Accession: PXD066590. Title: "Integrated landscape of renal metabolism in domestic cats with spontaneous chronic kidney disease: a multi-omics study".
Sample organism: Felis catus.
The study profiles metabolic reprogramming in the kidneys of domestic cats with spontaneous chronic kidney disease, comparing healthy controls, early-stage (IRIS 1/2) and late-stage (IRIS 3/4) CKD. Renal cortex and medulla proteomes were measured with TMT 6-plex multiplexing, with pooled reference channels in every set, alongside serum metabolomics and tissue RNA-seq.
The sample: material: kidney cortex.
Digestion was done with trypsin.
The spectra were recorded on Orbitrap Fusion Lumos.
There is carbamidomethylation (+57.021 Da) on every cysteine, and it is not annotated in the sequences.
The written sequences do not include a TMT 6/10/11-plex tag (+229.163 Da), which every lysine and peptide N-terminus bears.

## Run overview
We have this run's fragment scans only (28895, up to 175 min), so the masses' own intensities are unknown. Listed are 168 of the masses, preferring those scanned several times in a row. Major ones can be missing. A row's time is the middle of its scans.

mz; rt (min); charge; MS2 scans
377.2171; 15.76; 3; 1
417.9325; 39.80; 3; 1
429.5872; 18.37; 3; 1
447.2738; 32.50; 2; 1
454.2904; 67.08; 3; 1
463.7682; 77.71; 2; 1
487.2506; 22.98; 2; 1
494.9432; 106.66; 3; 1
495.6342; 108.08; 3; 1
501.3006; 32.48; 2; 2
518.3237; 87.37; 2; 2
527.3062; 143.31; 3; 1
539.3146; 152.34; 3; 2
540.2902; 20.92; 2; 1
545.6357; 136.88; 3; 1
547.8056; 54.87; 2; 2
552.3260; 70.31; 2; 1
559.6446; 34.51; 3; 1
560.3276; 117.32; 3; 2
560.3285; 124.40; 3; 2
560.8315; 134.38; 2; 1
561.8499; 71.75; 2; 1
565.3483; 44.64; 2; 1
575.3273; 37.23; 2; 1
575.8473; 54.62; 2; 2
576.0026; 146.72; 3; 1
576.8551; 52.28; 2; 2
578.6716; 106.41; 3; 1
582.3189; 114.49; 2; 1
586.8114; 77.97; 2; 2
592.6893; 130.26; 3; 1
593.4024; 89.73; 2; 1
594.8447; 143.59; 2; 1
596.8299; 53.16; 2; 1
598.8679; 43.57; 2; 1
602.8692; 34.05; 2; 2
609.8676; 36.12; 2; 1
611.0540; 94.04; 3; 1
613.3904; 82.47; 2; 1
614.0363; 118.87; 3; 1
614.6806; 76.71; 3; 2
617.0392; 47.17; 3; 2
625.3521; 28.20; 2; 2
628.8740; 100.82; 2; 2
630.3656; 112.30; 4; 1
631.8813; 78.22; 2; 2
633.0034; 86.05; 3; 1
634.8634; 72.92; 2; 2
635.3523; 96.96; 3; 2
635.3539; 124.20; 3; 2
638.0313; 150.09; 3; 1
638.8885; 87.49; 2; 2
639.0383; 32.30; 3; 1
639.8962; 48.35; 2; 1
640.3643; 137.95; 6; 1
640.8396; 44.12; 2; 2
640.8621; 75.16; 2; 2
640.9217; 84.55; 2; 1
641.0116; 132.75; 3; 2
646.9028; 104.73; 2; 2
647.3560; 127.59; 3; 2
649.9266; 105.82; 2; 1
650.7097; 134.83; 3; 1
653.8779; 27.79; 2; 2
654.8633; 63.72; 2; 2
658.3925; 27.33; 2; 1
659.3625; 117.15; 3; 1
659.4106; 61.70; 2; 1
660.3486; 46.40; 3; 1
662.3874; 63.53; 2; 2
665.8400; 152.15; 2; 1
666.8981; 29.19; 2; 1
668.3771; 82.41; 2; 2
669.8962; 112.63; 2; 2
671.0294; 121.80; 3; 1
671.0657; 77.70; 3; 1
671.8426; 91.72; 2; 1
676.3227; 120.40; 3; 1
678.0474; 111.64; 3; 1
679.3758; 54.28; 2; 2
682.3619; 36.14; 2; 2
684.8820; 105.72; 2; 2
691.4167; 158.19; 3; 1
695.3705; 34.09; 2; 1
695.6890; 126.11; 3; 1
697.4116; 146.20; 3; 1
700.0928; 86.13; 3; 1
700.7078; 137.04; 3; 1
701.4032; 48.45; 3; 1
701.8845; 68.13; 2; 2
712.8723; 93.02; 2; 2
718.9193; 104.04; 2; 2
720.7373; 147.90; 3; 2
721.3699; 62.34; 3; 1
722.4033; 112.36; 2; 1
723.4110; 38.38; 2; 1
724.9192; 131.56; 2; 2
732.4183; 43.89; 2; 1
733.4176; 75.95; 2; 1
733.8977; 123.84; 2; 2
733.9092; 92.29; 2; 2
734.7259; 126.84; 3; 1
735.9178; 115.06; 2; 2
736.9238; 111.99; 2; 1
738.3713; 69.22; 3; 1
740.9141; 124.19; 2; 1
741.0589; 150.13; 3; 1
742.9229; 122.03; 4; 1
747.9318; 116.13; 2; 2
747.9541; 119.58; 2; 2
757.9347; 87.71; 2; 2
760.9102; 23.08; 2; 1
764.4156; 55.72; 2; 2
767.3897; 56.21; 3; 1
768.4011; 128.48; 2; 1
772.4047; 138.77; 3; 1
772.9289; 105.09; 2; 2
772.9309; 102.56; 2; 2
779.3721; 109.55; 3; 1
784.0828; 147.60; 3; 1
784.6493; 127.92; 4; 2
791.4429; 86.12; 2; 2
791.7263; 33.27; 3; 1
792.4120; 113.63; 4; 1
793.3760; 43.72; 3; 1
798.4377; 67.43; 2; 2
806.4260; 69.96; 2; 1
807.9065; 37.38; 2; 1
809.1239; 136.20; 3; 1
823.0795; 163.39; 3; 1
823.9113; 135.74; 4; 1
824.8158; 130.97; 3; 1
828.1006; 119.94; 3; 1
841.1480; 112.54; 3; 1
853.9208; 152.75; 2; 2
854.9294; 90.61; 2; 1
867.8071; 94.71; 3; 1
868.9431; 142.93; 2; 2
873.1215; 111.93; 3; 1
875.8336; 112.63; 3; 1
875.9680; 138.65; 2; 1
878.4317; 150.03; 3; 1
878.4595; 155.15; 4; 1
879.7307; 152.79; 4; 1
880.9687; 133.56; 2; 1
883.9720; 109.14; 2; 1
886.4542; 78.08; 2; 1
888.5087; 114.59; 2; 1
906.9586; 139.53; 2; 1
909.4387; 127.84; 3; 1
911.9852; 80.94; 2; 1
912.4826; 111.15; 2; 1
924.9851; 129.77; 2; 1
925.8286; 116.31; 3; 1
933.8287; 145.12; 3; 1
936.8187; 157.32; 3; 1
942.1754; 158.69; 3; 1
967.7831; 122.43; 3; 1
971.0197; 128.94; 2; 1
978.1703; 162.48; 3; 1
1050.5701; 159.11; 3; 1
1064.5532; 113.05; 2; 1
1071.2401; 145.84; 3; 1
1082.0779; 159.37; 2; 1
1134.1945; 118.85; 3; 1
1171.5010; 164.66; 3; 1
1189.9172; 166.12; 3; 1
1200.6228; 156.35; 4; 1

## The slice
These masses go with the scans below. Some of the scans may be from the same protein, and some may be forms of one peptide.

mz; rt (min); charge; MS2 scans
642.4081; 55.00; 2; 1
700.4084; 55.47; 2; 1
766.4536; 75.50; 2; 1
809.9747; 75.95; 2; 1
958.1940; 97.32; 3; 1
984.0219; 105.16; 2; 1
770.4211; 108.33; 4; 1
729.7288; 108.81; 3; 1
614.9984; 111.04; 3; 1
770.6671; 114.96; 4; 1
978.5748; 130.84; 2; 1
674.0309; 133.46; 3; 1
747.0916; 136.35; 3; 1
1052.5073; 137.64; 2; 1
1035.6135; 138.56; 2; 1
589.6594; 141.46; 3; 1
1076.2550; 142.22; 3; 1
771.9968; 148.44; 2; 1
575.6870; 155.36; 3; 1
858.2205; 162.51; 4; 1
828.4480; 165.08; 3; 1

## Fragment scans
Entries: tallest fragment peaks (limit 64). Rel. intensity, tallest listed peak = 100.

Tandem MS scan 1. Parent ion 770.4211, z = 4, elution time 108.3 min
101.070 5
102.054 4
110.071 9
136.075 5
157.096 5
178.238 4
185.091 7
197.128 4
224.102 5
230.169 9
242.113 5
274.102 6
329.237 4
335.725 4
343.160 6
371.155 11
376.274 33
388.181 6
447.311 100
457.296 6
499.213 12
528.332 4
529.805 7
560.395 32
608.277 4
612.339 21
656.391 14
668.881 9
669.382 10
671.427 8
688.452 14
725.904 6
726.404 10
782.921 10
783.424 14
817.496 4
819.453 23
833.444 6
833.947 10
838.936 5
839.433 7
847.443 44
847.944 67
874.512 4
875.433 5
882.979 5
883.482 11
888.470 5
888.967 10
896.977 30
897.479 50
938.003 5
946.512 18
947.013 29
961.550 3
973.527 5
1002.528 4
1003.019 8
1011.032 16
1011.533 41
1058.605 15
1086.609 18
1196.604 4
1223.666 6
Rank 1: VQAQYPGIHINNEVVEPSGEQIAK (0.99)
Ion assignments: 447.311 y2, 847.944 b13^2+ 13C, 897.479 b14^2+ 13C, 847.443 b13^2+, 376.274 y1, 560.395 y3, 896.977 b14^2+, 947.013 b15^2+ 13C, 819.453 b5, 612.339 b9^2+, 1086.609 b8, 946.512 b15^2+, 1011.032 b16^2+, 1058.605 y8, 656.391 b4, 688.452 y4, 783.424 b12^2+ 13C, 499.213 internal-PSGEQ, 371.155 internal-EPSG, 782.921 b12^2+, 888.967 b14-NH3^2+ 13C, 726.404 b11^2+ 13C, 669.382 b10^2+ 13C, 110.071 H immonium, 668.881 b10^2+, 230.169 cleaved tag, 671.427 y4-NH3, 1003.019 b16-NH3^2+ 13C, 529.805 y8^2+, 185.091 internal-PS, 839.433 b13-NH3^2+ 13C, 457.296 b2, 1223.666 b9, 725.904 b11^2+, 343.160 internal-NEV, 274.102 internal-SGE, 136.075 Y immonium, 973.527 b7, 888.470 b14-NH3^2+, 242.113 internal-PSG, 101.070 Q immonium, 224.102 internal-PSG-H2O, 157.096 internal-PS-CO, 838.936 b13-NH3^2+, 938.003 b15-NH3^2+, 528.332 b3, 874.512 y6, 329.237 b1, 102.054 E immonium, 1002.528 b16-NH3^2+, 817.496 y5, 961.550 y7

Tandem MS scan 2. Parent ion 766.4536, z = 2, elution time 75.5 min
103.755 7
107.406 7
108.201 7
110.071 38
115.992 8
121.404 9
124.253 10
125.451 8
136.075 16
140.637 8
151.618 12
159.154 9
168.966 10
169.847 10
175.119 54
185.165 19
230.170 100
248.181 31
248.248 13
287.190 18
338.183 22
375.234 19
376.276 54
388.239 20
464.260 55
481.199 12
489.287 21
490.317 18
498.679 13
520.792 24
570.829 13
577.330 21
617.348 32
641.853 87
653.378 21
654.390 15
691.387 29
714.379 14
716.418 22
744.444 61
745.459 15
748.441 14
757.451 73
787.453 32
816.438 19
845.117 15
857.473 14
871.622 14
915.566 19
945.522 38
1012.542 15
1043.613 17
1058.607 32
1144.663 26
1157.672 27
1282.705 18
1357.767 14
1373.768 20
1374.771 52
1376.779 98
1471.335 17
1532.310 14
Rank 1: GTTQVATGLVLSR (0.99)
Ion assignments: 230.170 cleaved tag, 757.451 parent-H2O^2+, 175.119 y1, 945.522 b8, 617.348 b4, 1058.607 b9, 787.453 b6, 1157.672 b10, 1144.663 y11, 716.418 b5, 489.287 b3, 388.239 b2, 915.566 y9, 375.234 y3, 287.190 b1, 1043.613 y10, 745.459 y7, 1357.767 b12

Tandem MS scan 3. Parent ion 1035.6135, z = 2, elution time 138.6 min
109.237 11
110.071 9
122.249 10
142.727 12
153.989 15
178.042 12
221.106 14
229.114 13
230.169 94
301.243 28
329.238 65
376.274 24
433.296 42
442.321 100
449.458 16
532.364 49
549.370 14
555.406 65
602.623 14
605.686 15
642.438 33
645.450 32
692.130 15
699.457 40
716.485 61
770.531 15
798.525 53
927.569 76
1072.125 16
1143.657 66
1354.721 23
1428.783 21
Rank 1: VLLSGVEPSGADALVGK (0.99)
Ion assignments: 442.321 b2, 230.169 cleaved tag, 927.569 b7, 1143.657 y10, 555.406 b3, 329.238 b1, 716.485 y5, 798.525 b6, 532.364 y3, 433.296 y2, 699.457 b5, 642.438 b4, 645.450 y4, 301.243 a1, 376.274 y1, 1428.783 y13, 770.531 a6, 229.114 internal-VE

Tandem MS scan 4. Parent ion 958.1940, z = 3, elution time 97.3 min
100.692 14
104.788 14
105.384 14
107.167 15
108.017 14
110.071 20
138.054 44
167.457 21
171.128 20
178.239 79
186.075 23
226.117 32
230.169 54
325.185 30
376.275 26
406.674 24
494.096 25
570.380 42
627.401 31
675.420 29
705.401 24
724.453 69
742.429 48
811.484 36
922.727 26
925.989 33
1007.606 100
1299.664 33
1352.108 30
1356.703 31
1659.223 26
Rank 1: NLSPTPASSSQGPSPQVPVSPGPPK at M+1 (0.90)
Ion assignments: 1007.606 y8, 724.453 y5, 230.169 cleaved tag, 742.429 b5, 570.380 y3, 811.484 y6, 1299.664 b11, 226.117 internal-PQ, 627.401 y4, 1356.703 b12, 325.185 internal-PQV, 376.275 y1

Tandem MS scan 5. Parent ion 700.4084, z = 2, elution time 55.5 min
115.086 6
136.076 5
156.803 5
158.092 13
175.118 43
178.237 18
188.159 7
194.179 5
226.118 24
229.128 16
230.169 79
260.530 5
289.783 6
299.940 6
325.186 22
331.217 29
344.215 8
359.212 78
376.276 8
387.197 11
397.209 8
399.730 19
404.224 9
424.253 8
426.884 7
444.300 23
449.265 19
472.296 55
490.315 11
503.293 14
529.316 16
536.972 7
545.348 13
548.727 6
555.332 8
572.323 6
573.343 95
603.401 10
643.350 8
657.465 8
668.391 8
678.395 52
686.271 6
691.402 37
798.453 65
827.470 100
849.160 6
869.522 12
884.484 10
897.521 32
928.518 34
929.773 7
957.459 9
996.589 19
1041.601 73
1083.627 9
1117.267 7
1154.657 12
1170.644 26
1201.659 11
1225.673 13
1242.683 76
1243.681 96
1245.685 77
Rank 1: SSVSPIQIPSR (0.99)
Ion assignments: 230.169 cleaved tag, 359.212 y3, 1041.601 b8, 472.296 y4, 175.118 y1, 691.402 parent-H2O^2+, 928.518 b7, 897.521 y8, 449.265 y8^2+, 996.589 y9, 503.293 b3, 1225.673 b10, 158.092 y1-NH3, 404.224 b2, 1083.627 y10, 572.323 b4-H2O

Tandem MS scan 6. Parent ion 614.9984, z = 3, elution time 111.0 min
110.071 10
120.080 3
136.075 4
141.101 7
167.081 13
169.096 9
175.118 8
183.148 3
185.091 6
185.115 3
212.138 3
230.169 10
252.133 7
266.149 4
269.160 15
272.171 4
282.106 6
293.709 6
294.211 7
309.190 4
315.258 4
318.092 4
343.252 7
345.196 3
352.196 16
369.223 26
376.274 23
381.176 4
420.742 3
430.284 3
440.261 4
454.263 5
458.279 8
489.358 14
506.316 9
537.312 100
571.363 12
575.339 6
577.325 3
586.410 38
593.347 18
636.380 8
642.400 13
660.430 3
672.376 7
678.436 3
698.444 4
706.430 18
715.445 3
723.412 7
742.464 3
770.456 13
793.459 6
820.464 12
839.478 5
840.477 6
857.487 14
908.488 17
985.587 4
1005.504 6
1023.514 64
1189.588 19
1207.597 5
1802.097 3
Rank 1: IYSLSDDPSVPAPPR (0.99)
Ion assignments: 537.312 y5, 1023.514 b7, 369.223 y3, 1189.588 b9-H2O, 706.430 b4, 593.347 b3, 908.488 b6, 352.196 y3-NH3, 269.160 y5^2+, 167.081 internal-PS-H2O, 820.464 y8, 230.169 cleaved tag, 506.316 b2, 169.096 internal-PA, 175.118 y1, 636.380 y6, 723.412 y7, 141.101 internal-PA-CO, 343.252 b1, 1005.504 b7-H2O, 185.091 internal-PS, 793.459 b5, 575.339 b3-H2O, 1207.597 b9, 136.075 Y immonium, 440.261 y4, 318.092 internal-SDD, 272.171 y2, 266.149 internal-PAP, 315.258 a1, 678.436 a4, 185.115 y3^2+

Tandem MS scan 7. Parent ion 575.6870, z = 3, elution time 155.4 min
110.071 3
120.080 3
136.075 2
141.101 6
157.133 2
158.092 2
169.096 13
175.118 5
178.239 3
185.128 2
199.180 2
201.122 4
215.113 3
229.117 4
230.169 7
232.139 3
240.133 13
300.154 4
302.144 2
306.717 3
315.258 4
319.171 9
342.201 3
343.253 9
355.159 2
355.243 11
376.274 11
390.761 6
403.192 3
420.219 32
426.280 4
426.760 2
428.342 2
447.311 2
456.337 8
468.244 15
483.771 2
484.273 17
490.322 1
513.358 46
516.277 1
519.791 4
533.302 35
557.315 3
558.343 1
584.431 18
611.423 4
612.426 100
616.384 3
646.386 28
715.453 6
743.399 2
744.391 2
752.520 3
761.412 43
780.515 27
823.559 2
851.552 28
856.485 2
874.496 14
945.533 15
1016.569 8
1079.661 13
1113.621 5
Rank 1: LIGVPAALDLITSGR (0.99)
Ion assignments: 612.426 b4, 513.358 b3, 761.412 y7, 533.302 y5, 420.219 y4, 646.386 y6, 851.552 b7, 780.515 b6, 584.431 a4, 945.533 y9, 468.244 internal-PAALD, 874.496 y8, 1079.661 b9, 169.096 internal-PA, 240.133 internal-PAA, 343.253 b1, 319.171 y3, 456.337 b2, 1016.569 y10, 230.169 cleaved tag, 141.101 internal-PA-CO, 1113.621 y11, 175.118 y1, 229.117 internal-LD, 201.122 internal-LD-CO, 315.258 a1, 300.154 internal-ALD, 232.139 y2, 752.520 a6, 403.192 y4-NH3, 215.113 y2-NH3, 342.201 internal-LDL, 557.315 y11^2+, 302.144 y3-NH3, 157.133 internal-AL-CO, 823.559 a7, 743.399 y7-H2O, 744.391 y7-NH3, 428.342 a2, 158.092 y1-NH3, 856.485 y8-H2O, 185.128 internal-AL, 516.277 y5-NH3

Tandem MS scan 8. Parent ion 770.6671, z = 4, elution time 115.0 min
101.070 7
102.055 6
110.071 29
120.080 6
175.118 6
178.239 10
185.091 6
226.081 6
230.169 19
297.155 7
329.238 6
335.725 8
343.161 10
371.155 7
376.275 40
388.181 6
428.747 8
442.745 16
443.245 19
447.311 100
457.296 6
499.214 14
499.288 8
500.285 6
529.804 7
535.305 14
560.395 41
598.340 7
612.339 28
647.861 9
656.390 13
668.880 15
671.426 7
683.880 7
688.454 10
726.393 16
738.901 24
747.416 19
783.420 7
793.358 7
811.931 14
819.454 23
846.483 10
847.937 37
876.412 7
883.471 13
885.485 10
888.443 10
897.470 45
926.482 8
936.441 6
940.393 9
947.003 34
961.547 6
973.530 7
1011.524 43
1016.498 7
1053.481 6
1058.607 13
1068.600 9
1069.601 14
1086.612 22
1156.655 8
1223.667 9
Compared with scan 1, this peptide measures about 0.98 Da heavier. Shared peaks include scan 1's b10^2+, y1, y2, y3, y4, y7, y8 and y8^2+. Moved by the same mass, divided by the ion's charge: scan 1's b11^2+ to 726.393, b12^2+ to 783.420, b13^2+ to 847.937, b14^2+ to 897.470, b15^2+ to 947.003.
Rank 1: VQAQYPGIHIN[Deamidated]NEVVEPSGEQIAK (0.90) or VQAQYPGIHINN[Deamidated]EVVEPSGEQIAK (0.10)
The site of the modification is ambiguous.
Ion assignments (first sequence): 447.311 y2, 897.470 b14^2+, 1011.524 b16^2+, 560.395 y3, 376.275 y1, 847.937 b13^2+, 947.003 b15^2+, 110.071 H immonium, 612.339 b9^2+, 819.454 b5, 1086.612 b8, 230.169 cleaved tag, 726.393 b11^2+, 668.880 b10^2+, 499.214 internal-PSGEQ, 656.390 b4, 1058.607 y8, 343.161 internal-IN[Deamidated]N, 688.454 y4, 1068.600 b8-H2O, 1223.667 b9, 101.070 Q immonium, 371.155 internal-EPSG, 529.804 y8^2+, 671.426 y4-NH3, 973.530 b7, 783.420 b12^2+, 961.547 y7, 102.055 E immonium, 457.296 b2, 329.238 b1, 185.091 internal-PS

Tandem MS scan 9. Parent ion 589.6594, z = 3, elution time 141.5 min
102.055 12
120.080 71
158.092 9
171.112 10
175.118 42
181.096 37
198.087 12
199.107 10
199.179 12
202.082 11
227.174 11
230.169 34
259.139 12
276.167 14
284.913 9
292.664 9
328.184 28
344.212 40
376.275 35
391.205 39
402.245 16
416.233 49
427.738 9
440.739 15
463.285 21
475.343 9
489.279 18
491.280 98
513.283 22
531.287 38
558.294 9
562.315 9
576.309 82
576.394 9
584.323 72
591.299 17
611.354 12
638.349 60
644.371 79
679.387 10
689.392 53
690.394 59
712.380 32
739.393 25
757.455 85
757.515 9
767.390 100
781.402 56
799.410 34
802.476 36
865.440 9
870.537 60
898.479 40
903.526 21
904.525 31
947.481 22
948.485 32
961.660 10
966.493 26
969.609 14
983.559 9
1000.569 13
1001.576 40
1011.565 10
Rank 1: NFFEPTLLSNVTR (0.99)
Ion assignments: 767.390 b4, 491.280 b2, 576.309 y5, 120.080 F immonium, 638.349 b3, 689.392 y6, 175.118 y1, 344.212 b1, 181.096 internal-PT-H2O, 802.476 y7, 230.169 cleaved tag, 712.380 y12^2+, 739.393 a4, 947.481 b6-H2O, 463.285 a2, 903.526 y8, 489.279 y4, 276.167 y2, 1000.569 y9, 259.139 y2-NH3, 102.055 E immonium, 199.179 internal-LL-CO, 202.082 internal-SN, 227.174 internal-LL, 171.112 internal-PT-CO, 199.107 internal-PT, 558.294 y5-H2O, 158.092 y1-NH3

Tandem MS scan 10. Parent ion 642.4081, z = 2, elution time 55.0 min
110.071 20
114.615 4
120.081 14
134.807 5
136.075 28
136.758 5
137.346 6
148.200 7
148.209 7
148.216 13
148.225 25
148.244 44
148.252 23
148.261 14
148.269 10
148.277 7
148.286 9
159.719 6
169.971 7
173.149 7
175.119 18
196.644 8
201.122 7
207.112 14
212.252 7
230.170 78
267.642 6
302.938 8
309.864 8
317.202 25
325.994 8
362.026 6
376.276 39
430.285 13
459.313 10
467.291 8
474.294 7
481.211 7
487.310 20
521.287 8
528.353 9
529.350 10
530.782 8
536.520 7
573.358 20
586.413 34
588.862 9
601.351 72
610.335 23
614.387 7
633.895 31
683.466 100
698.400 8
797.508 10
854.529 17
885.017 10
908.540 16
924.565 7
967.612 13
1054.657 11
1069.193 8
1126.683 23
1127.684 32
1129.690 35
Rank 1: SLGNPPLK (0.99)
Ion assignments: 683.466 y4, 230.170 cleaved tag, 601.351 b4, 376.276 y1, 586.413 y3, 633.895 parent-NH3^2+, 317.202 b1, 573.358 a4, 487.310 b3, 854.529 y6, 908.540 b7, 967.612 y7, 430.285 b2, 459.313 a3, 797.508 y5, 698.400 b5

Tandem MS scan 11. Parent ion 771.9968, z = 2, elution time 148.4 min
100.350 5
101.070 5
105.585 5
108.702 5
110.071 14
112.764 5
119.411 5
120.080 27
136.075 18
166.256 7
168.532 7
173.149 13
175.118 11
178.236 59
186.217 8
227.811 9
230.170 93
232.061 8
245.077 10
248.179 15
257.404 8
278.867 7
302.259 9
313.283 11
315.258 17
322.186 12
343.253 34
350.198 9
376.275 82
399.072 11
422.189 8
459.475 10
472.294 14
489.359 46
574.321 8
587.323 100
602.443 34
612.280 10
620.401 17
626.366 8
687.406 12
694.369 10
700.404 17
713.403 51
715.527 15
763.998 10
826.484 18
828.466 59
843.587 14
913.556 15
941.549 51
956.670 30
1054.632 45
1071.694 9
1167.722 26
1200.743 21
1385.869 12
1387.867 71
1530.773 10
Rank 1: LEDLQILIK (0.99)
Ion assignments: 587.323 b3, 230.170 cleaved tag, 376.275 y1, 828.466 b5, 941.549 b6, 489.359 y2, 1054.632 b7, 343.253 b1, 602.443 y3, 956.670 y6, 1167.722 b8, 1200.743 y8, 315.258 a1, 700.404 b4, 715.527 y4, 913.556 a6, 472.294 b2, 843.587 y5, 245.077 internal-ED, 1071.694 y7, 101.070 Q immonium

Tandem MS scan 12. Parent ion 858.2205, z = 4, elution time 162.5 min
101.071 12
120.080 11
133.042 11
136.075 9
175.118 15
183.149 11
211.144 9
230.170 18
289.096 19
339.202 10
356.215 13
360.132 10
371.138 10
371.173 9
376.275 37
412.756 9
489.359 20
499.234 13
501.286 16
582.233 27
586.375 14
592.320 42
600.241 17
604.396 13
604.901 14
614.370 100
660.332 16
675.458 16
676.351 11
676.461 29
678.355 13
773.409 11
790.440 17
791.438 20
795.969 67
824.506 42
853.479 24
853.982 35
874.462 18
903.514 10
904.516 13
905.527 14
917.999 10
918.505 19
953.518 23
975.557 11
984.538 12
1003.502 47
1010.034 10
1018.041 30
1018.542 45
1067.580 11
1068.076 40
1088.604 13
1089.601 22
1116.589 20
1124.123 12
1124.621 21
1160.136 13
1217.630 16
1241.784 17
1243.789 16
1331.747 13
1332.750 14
Rank 1: DVGLPLCQALVEAEN[Deamidated]GNPDRVVELLLPIR (0.40)
Ion assignments: 614.370 b4, 795.969 y14^2+, 1018.542 y18^2+ 13C, 824.506 b6, 853.982 y15^2+ 13C, 1018.041 y18^2+, 853.479 y15^2+, 953.518 y17^2+, 1124.621 y20^2+ 13C, 918.505 y16^2+ 13C, 230.170 cleaved tag, 501.286 b3, 175.118 y1, 604.901 y10^2+ 13C, 586.375 a4, 356.215 internal-ELL, 499.234 internal-PLCQ, 604.396 y10^2+, 1124.123 y20^2+, 984.538 b7, 101.071 Q immonium, 1067.580 y19^2+, 133.042 C(cam) immonium, 360.132 internal-CQA, 917.999 y16^2+, 371.173 internal-PLC

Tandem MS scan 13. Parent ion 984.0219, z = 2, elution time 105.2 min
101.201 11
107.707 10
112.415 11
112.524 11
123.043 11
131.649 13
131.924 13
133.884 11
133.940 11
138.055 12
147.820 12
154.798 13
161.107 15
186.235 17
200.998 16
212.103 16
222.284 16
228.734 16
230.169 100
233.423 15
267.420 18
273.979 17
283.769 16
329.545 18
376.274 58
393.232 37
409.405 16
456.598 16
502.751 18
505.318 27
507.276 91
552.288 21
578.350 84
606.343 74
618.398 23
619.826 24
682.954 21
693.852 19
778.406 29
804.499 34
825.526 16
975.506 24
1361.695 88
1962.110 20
Rank 1: YNVPTDEDSVLEK (0.99)
Ion assignments: 230.169 cleaved tag, 507.276 b2, 1361.695 y10, 578.350 a3, 606.343 b3, 376.274 y1, 393.232 b1, 804.499 y5, 505.318 y2, 975.506 parent-NH3^2+, 618.398 y3

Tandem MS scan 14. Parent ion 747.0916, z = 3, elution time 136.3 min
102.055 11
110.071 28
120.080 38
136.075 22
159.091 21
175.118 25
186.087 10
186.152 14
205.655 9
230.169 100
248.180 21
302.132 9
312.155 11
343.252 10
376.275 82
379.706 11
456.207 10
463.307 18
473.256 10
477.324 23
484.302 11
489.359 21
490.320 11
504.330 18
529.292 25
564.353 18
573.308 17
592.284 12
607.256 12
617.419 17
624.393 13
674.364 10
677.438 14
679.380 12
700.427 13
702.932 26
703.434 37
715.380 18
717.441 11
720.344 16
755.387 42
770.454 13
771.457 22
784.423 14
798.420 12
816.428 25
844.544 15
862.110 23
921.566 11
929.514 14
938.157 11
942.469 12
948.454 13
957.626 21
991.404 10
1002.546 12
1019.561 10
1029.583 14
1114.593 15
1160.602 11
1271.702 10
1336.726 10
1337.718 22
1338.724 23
Rank 1: NANPEWNQVINLQIK (0.99)
Ion assignments: 230.169 cleaved tag, 376.275 y1, 755.387 b5, 529.292 b3, 957.626 y6, 489.359 y2, 159.091 W immonium, 617.419 y3, 844.544 y5, 102.055 E immonium

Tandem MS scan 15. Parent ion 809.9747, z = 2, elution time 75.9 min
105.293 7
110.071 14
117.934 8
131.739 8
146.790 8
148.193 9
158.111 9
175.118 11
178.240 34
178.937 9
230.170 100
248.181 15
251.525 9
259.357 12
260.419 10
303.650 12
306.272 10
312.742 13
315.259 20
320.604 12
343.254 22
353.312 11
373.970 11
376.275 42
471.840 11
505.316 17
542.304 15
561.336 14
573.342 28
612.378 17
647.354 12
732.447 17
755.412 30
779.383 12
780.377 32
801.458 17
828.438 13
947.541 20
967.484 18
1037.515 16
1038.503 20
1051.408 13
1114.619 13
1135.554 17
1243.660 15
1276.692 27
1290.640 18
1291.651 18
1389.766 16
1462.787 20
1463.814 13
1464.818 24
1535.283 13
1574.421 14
Rank 1: LTEVSQNIEK (0.99)
Ion assignments: 230.170 cleaved tag, 376.275 y1, 573.342 b3, 1276.692 y9, 343.254 b1, 947.541 y6, 315.259 a1, 732.447 y4, 801.458 parent-NH3^2+, 505.316 y2, 1243.660 b9, 1114.619 b8

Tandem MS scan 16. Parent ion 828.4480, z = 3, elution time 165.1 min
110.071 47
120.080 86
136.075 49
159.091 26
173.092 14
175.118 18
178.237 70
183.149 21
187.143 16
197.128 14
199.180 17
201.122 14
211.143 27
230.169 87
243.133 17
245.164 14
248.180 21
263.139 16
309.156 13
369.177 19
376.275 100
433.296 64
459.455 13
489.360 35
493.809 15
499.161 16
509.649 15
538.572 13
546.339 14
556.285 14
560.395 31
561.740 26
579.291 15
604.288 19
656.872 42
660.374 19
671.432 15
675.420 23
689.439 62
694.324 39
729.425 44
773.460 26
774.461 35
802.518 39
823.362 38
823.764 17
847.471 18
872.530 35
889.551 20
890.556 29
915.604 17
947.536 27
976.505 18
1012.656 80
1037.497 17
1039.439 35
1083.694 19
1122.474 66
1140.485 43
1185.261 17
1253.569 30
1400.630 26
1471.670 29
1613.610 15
Rank 1: EYGDETDTLFAPLIEALK (0.99)
Ion assignments: 376.275 y1, 230.169 cleaved tag, 120.080 F immonium, 1012.656 y7, 1122.474 b8-H2O, 689.439 y4, 136.075 Y immonium, 1140.485 b8, 802.518 y5, 694.324 b4, 823.362 b5, 489.360 y2, 1039.439 b7, 560.395 y3, 1253.569 b9, 1471.670 b11, 211.143 internal-PL, 1400.630 b10, 183.149 internal-PL-CO, 1083.694 y8, 243.133 internal-IE, 915.604 y6, 579.291 b3, 671.432 y4-H2O

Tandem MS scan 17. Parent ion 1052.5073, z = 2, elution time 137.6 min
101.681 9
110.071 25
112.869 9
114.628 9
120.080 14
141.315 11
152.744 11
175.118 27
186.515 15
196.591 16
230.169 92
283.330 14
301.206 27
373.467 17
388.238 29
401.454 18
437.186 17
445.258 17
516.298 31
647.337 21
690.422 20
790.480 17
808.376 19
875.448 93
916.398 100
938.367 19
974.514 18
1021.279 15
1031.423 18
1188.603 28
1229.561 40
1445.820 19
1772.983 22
Rank 1: ASGAMLDVVDSCSMLYR (0.99)
Ion assignments: 916.398 y7, 875.448 b7, 230.169 cleaved tag, 1229.561 y10, 516.298 b4, 388.238 b2, 1188.603 b10, 175.118 y1, 301.206 b1, 647.337 b5, 974.514 b8, 1031.423 y8, 445.258 b3

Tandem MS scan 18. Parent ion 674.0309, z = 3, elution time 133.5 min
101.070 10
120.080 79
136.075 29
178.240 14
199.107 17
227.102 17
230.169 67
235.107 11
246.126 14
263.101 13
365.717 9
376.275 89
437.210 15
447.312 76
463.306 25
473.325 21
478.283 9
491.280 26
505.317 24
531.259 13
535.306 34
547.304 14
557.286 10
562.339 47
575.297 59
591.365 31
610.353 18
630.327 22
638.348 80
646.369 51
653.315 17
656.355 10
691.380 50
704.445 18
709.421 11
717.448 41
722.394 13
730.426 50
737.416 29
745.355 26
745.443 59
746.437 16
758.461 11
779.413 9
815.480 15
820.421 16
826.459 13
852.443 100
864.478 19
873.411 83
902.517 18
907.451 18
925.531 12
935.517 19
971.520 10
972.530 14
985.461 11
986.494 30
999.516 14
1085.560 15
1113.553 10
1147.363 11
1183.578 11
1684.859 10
Rank 1: GEDVDQLVACIQSK (0.99)
Ion assignments: 376.275 y1, 873.411 b6, 230.169 cleaved tag, 591.365 y3, 986.494 b7, 745.355 b5, 463.306 y2, 630.327 b4, 864.478 y5, 935.517 y6, 704.445 y4, 1085.560 b8, 531.259 b3, 101.070 Q immonium

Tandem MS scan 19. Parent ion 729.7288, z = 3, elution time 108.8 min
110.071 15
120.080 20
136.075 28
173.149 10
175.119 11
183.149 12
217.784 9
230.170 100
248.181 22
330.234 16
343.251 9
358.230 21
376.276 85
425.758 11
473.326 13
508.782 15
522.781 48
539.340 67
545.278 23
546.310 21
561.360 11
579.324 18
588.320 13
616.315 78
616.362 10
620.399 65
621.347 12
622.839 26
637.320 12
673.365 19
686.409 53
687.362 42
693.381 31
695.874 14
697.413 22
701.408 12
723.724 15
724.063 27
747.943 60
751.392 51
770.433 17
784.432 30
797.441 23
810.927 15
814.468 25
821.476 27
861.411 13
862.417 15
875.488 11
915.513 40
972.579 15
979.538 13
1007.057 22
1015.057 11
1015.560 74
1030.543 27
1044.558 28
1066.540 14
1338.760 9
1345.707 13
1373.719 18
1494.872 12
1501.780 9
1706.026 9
Rank 1: TREELGELSEQFYK (0.99)
Ion assignments: 230.170 cleaved tag, 376.276 y1, 539.340 y2, 686.409 y3, 751.392 b11^2+, 522.781 b7^2+, 687.362 b10^2+, 915.513 b6, 1044.558 b7, 136.075 Y immonium, 1030.543 y6, 724.063 parent-H2O^3+ 13C, 622.839 b9^2+, 814.468 y4, 797.441 y4-NH3, 120.080 F immonium, 579.324 b8^2+, 1373.719 b10, 723.724 parent-H2O^3+, 1345.707 a10, 616.362 b3, 1501.780 b11

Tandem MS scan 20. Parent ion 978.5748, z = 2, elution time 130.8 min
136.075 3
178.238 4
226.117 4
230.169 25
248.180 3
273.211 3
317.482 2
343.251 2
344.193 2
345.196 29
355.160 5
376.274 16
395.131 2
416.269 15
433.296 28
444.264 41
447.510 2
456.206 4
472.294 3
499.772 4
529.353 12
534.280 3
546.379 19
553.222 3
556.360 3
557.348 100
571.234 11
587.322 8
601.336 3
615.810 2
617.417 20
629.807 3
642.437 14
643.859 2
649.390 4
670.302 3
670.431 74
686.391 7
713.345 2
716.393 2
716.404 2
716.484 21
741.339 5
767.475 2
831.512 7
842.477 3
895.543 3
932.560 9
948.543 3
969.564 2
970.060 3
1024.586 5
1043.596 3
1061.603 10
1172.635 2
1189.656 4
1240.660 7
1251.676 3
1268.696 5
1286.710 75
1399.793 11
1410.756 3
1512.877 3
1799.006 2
Rank 1: DVLLPQETDVALGK (0.99)
Ion assignments: 557.348 b3, 1286.710 y10, 670.431 b4, 444.264 b2, 345.196 b1, 433.296 y2, 230.169 cleaved tag, 716.484 y5, 617.417 y4, 546.379 y3, 376.274 y1, 416.269 a2, 642.437 a4, 529.353 a3, 1399.793 y11, 571.234 internal-PQETD, 1061.603 y8, 932.560 y7, 831.512 y6, 1240.660 b9, 355.160 internal-PQE, 1024.586 b7, 1268.696 y10-H2O, 226.117 internal-PQ, 456.206 internal-PQET, 1189.656 y9, 670.302 internal-PQETDV, 895.543 b6, 970.060 parent-NH3^2+, 1512.877 y12, 1043.596 y8-H2O, 1410.756 b11, 643.859 y10^2+, 969.564 parent-H2O^2+, 1172.635 y9-NH3

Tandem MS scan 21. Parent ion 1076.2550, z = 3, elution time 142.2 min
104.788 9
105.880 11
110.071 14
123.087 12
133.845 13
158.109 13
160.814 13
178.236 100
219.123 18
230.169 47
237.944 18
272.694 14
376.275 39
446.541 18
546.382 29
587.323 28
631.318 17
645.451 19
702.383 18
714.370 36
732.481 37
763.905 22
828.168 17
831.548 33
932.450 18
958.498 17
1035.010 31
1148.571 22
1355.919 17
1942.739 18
Rank 1: SDTQRDPTPLSVLCGPDVQVVSVGIK at M+1 (0.90)
Ion assignments: 230.169 cleaved tag, 376.275 y1, 732.481 y5, 714.370 b11^2+, 831.548 y6, 1035.010 b17^2+, 546.382 y3, 1148.571 b19^2+, 763.905 b12^2+, 645.451 y4, 932.450 b6

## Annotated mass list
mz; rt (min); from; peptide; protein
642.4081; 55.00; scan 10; SLGNPPLK; EHHADH
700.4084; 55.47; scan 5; SSVSPIQIPSR; LONP2
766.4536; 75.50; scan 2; GTTQVATGLVLSR; SERHL2
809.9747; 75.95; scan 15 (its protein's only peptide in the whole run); LTEVSQNIEK; FNBP1 (rests on one peptide)
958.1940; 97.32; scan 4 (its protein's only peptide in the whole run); NLSPTPASSSQGPSPQVPVSPGPPK at M+1; LNPK (rests on one peptide)
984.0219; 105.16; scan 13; YNVPTDEDSVLEK; MAP4
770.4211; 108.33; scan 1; VQAQYPGIHINNEVVEPSGEQIAK; HNMT
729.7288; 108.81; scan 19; TREELGELSEQFYK; LONP2
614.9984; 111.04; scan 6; IYSLSDDPSVPAPPR; MYOF
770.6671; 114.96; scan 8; VQAQYPGIHIN[Deamidated]NEVVEPSGEQIAK (site uncertain); HNMT
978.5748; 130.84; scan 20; DVLLPQETDVALGK; MAP4
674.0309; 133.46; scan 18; GEDVDQLVACIQSK; PDXDC1
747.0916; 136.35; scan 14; NANPEWNQVINLQIK; MYOF
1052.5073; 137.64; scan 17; ASGAMLDVVDSCSMLYR; TTC38
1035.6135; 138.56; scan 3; VLLSGVEPSGADALVGK; Complement C3 (A0ABI8ASN1)
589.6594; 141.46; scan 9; NFFEPTLLSNVTR; ALDH5A1
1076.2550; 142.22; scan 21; SDTQRDPTPLSVLCGPDVQVVSVGIK at M+1; COL6A1
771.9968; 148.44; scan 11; LEDLQILIK; ACO2
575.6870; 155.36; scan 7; LIGVPAALDLITSGR; EHHADH
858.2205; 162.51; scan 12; DVGLPLCQALVEAEN[Deamidated]GNPDRVVELLLPIR (only a guess); TTC38, if the peptide is right
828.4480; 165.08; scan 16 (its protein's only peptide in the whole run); EYGDETDTLFAPLIEALK; SAMD9L (rests on one peptide)

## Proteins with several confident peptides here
- Scans 5 and 19: 2 peptides of Lon protease homolog 2, peroxisomal (LONP2, A0ABI7W5S6). These scans cover residues 2-12 and 139-152 of its 882 residues.
- Scans 6 and 14: 2 peptides of C2 domain-containing protein (MYOF, A0ABI7XJ63). These scans cover residues 416-430 and 1545-1559 of its 2080 residues.
- Scans 7 and 10: 2 peptides of Peroxisomal bifunctional enzyme (EHHADH, A0ABI8A615). These scans cover residues 225-239 and 786-793 of its 806 residues.
- Scans 13 and 20: 2 peptides of Microtubule-associated protein (MAP4, A0ABI8AQJ9). These scans cover residues 482-495 and 618-630 of its 2258 residues.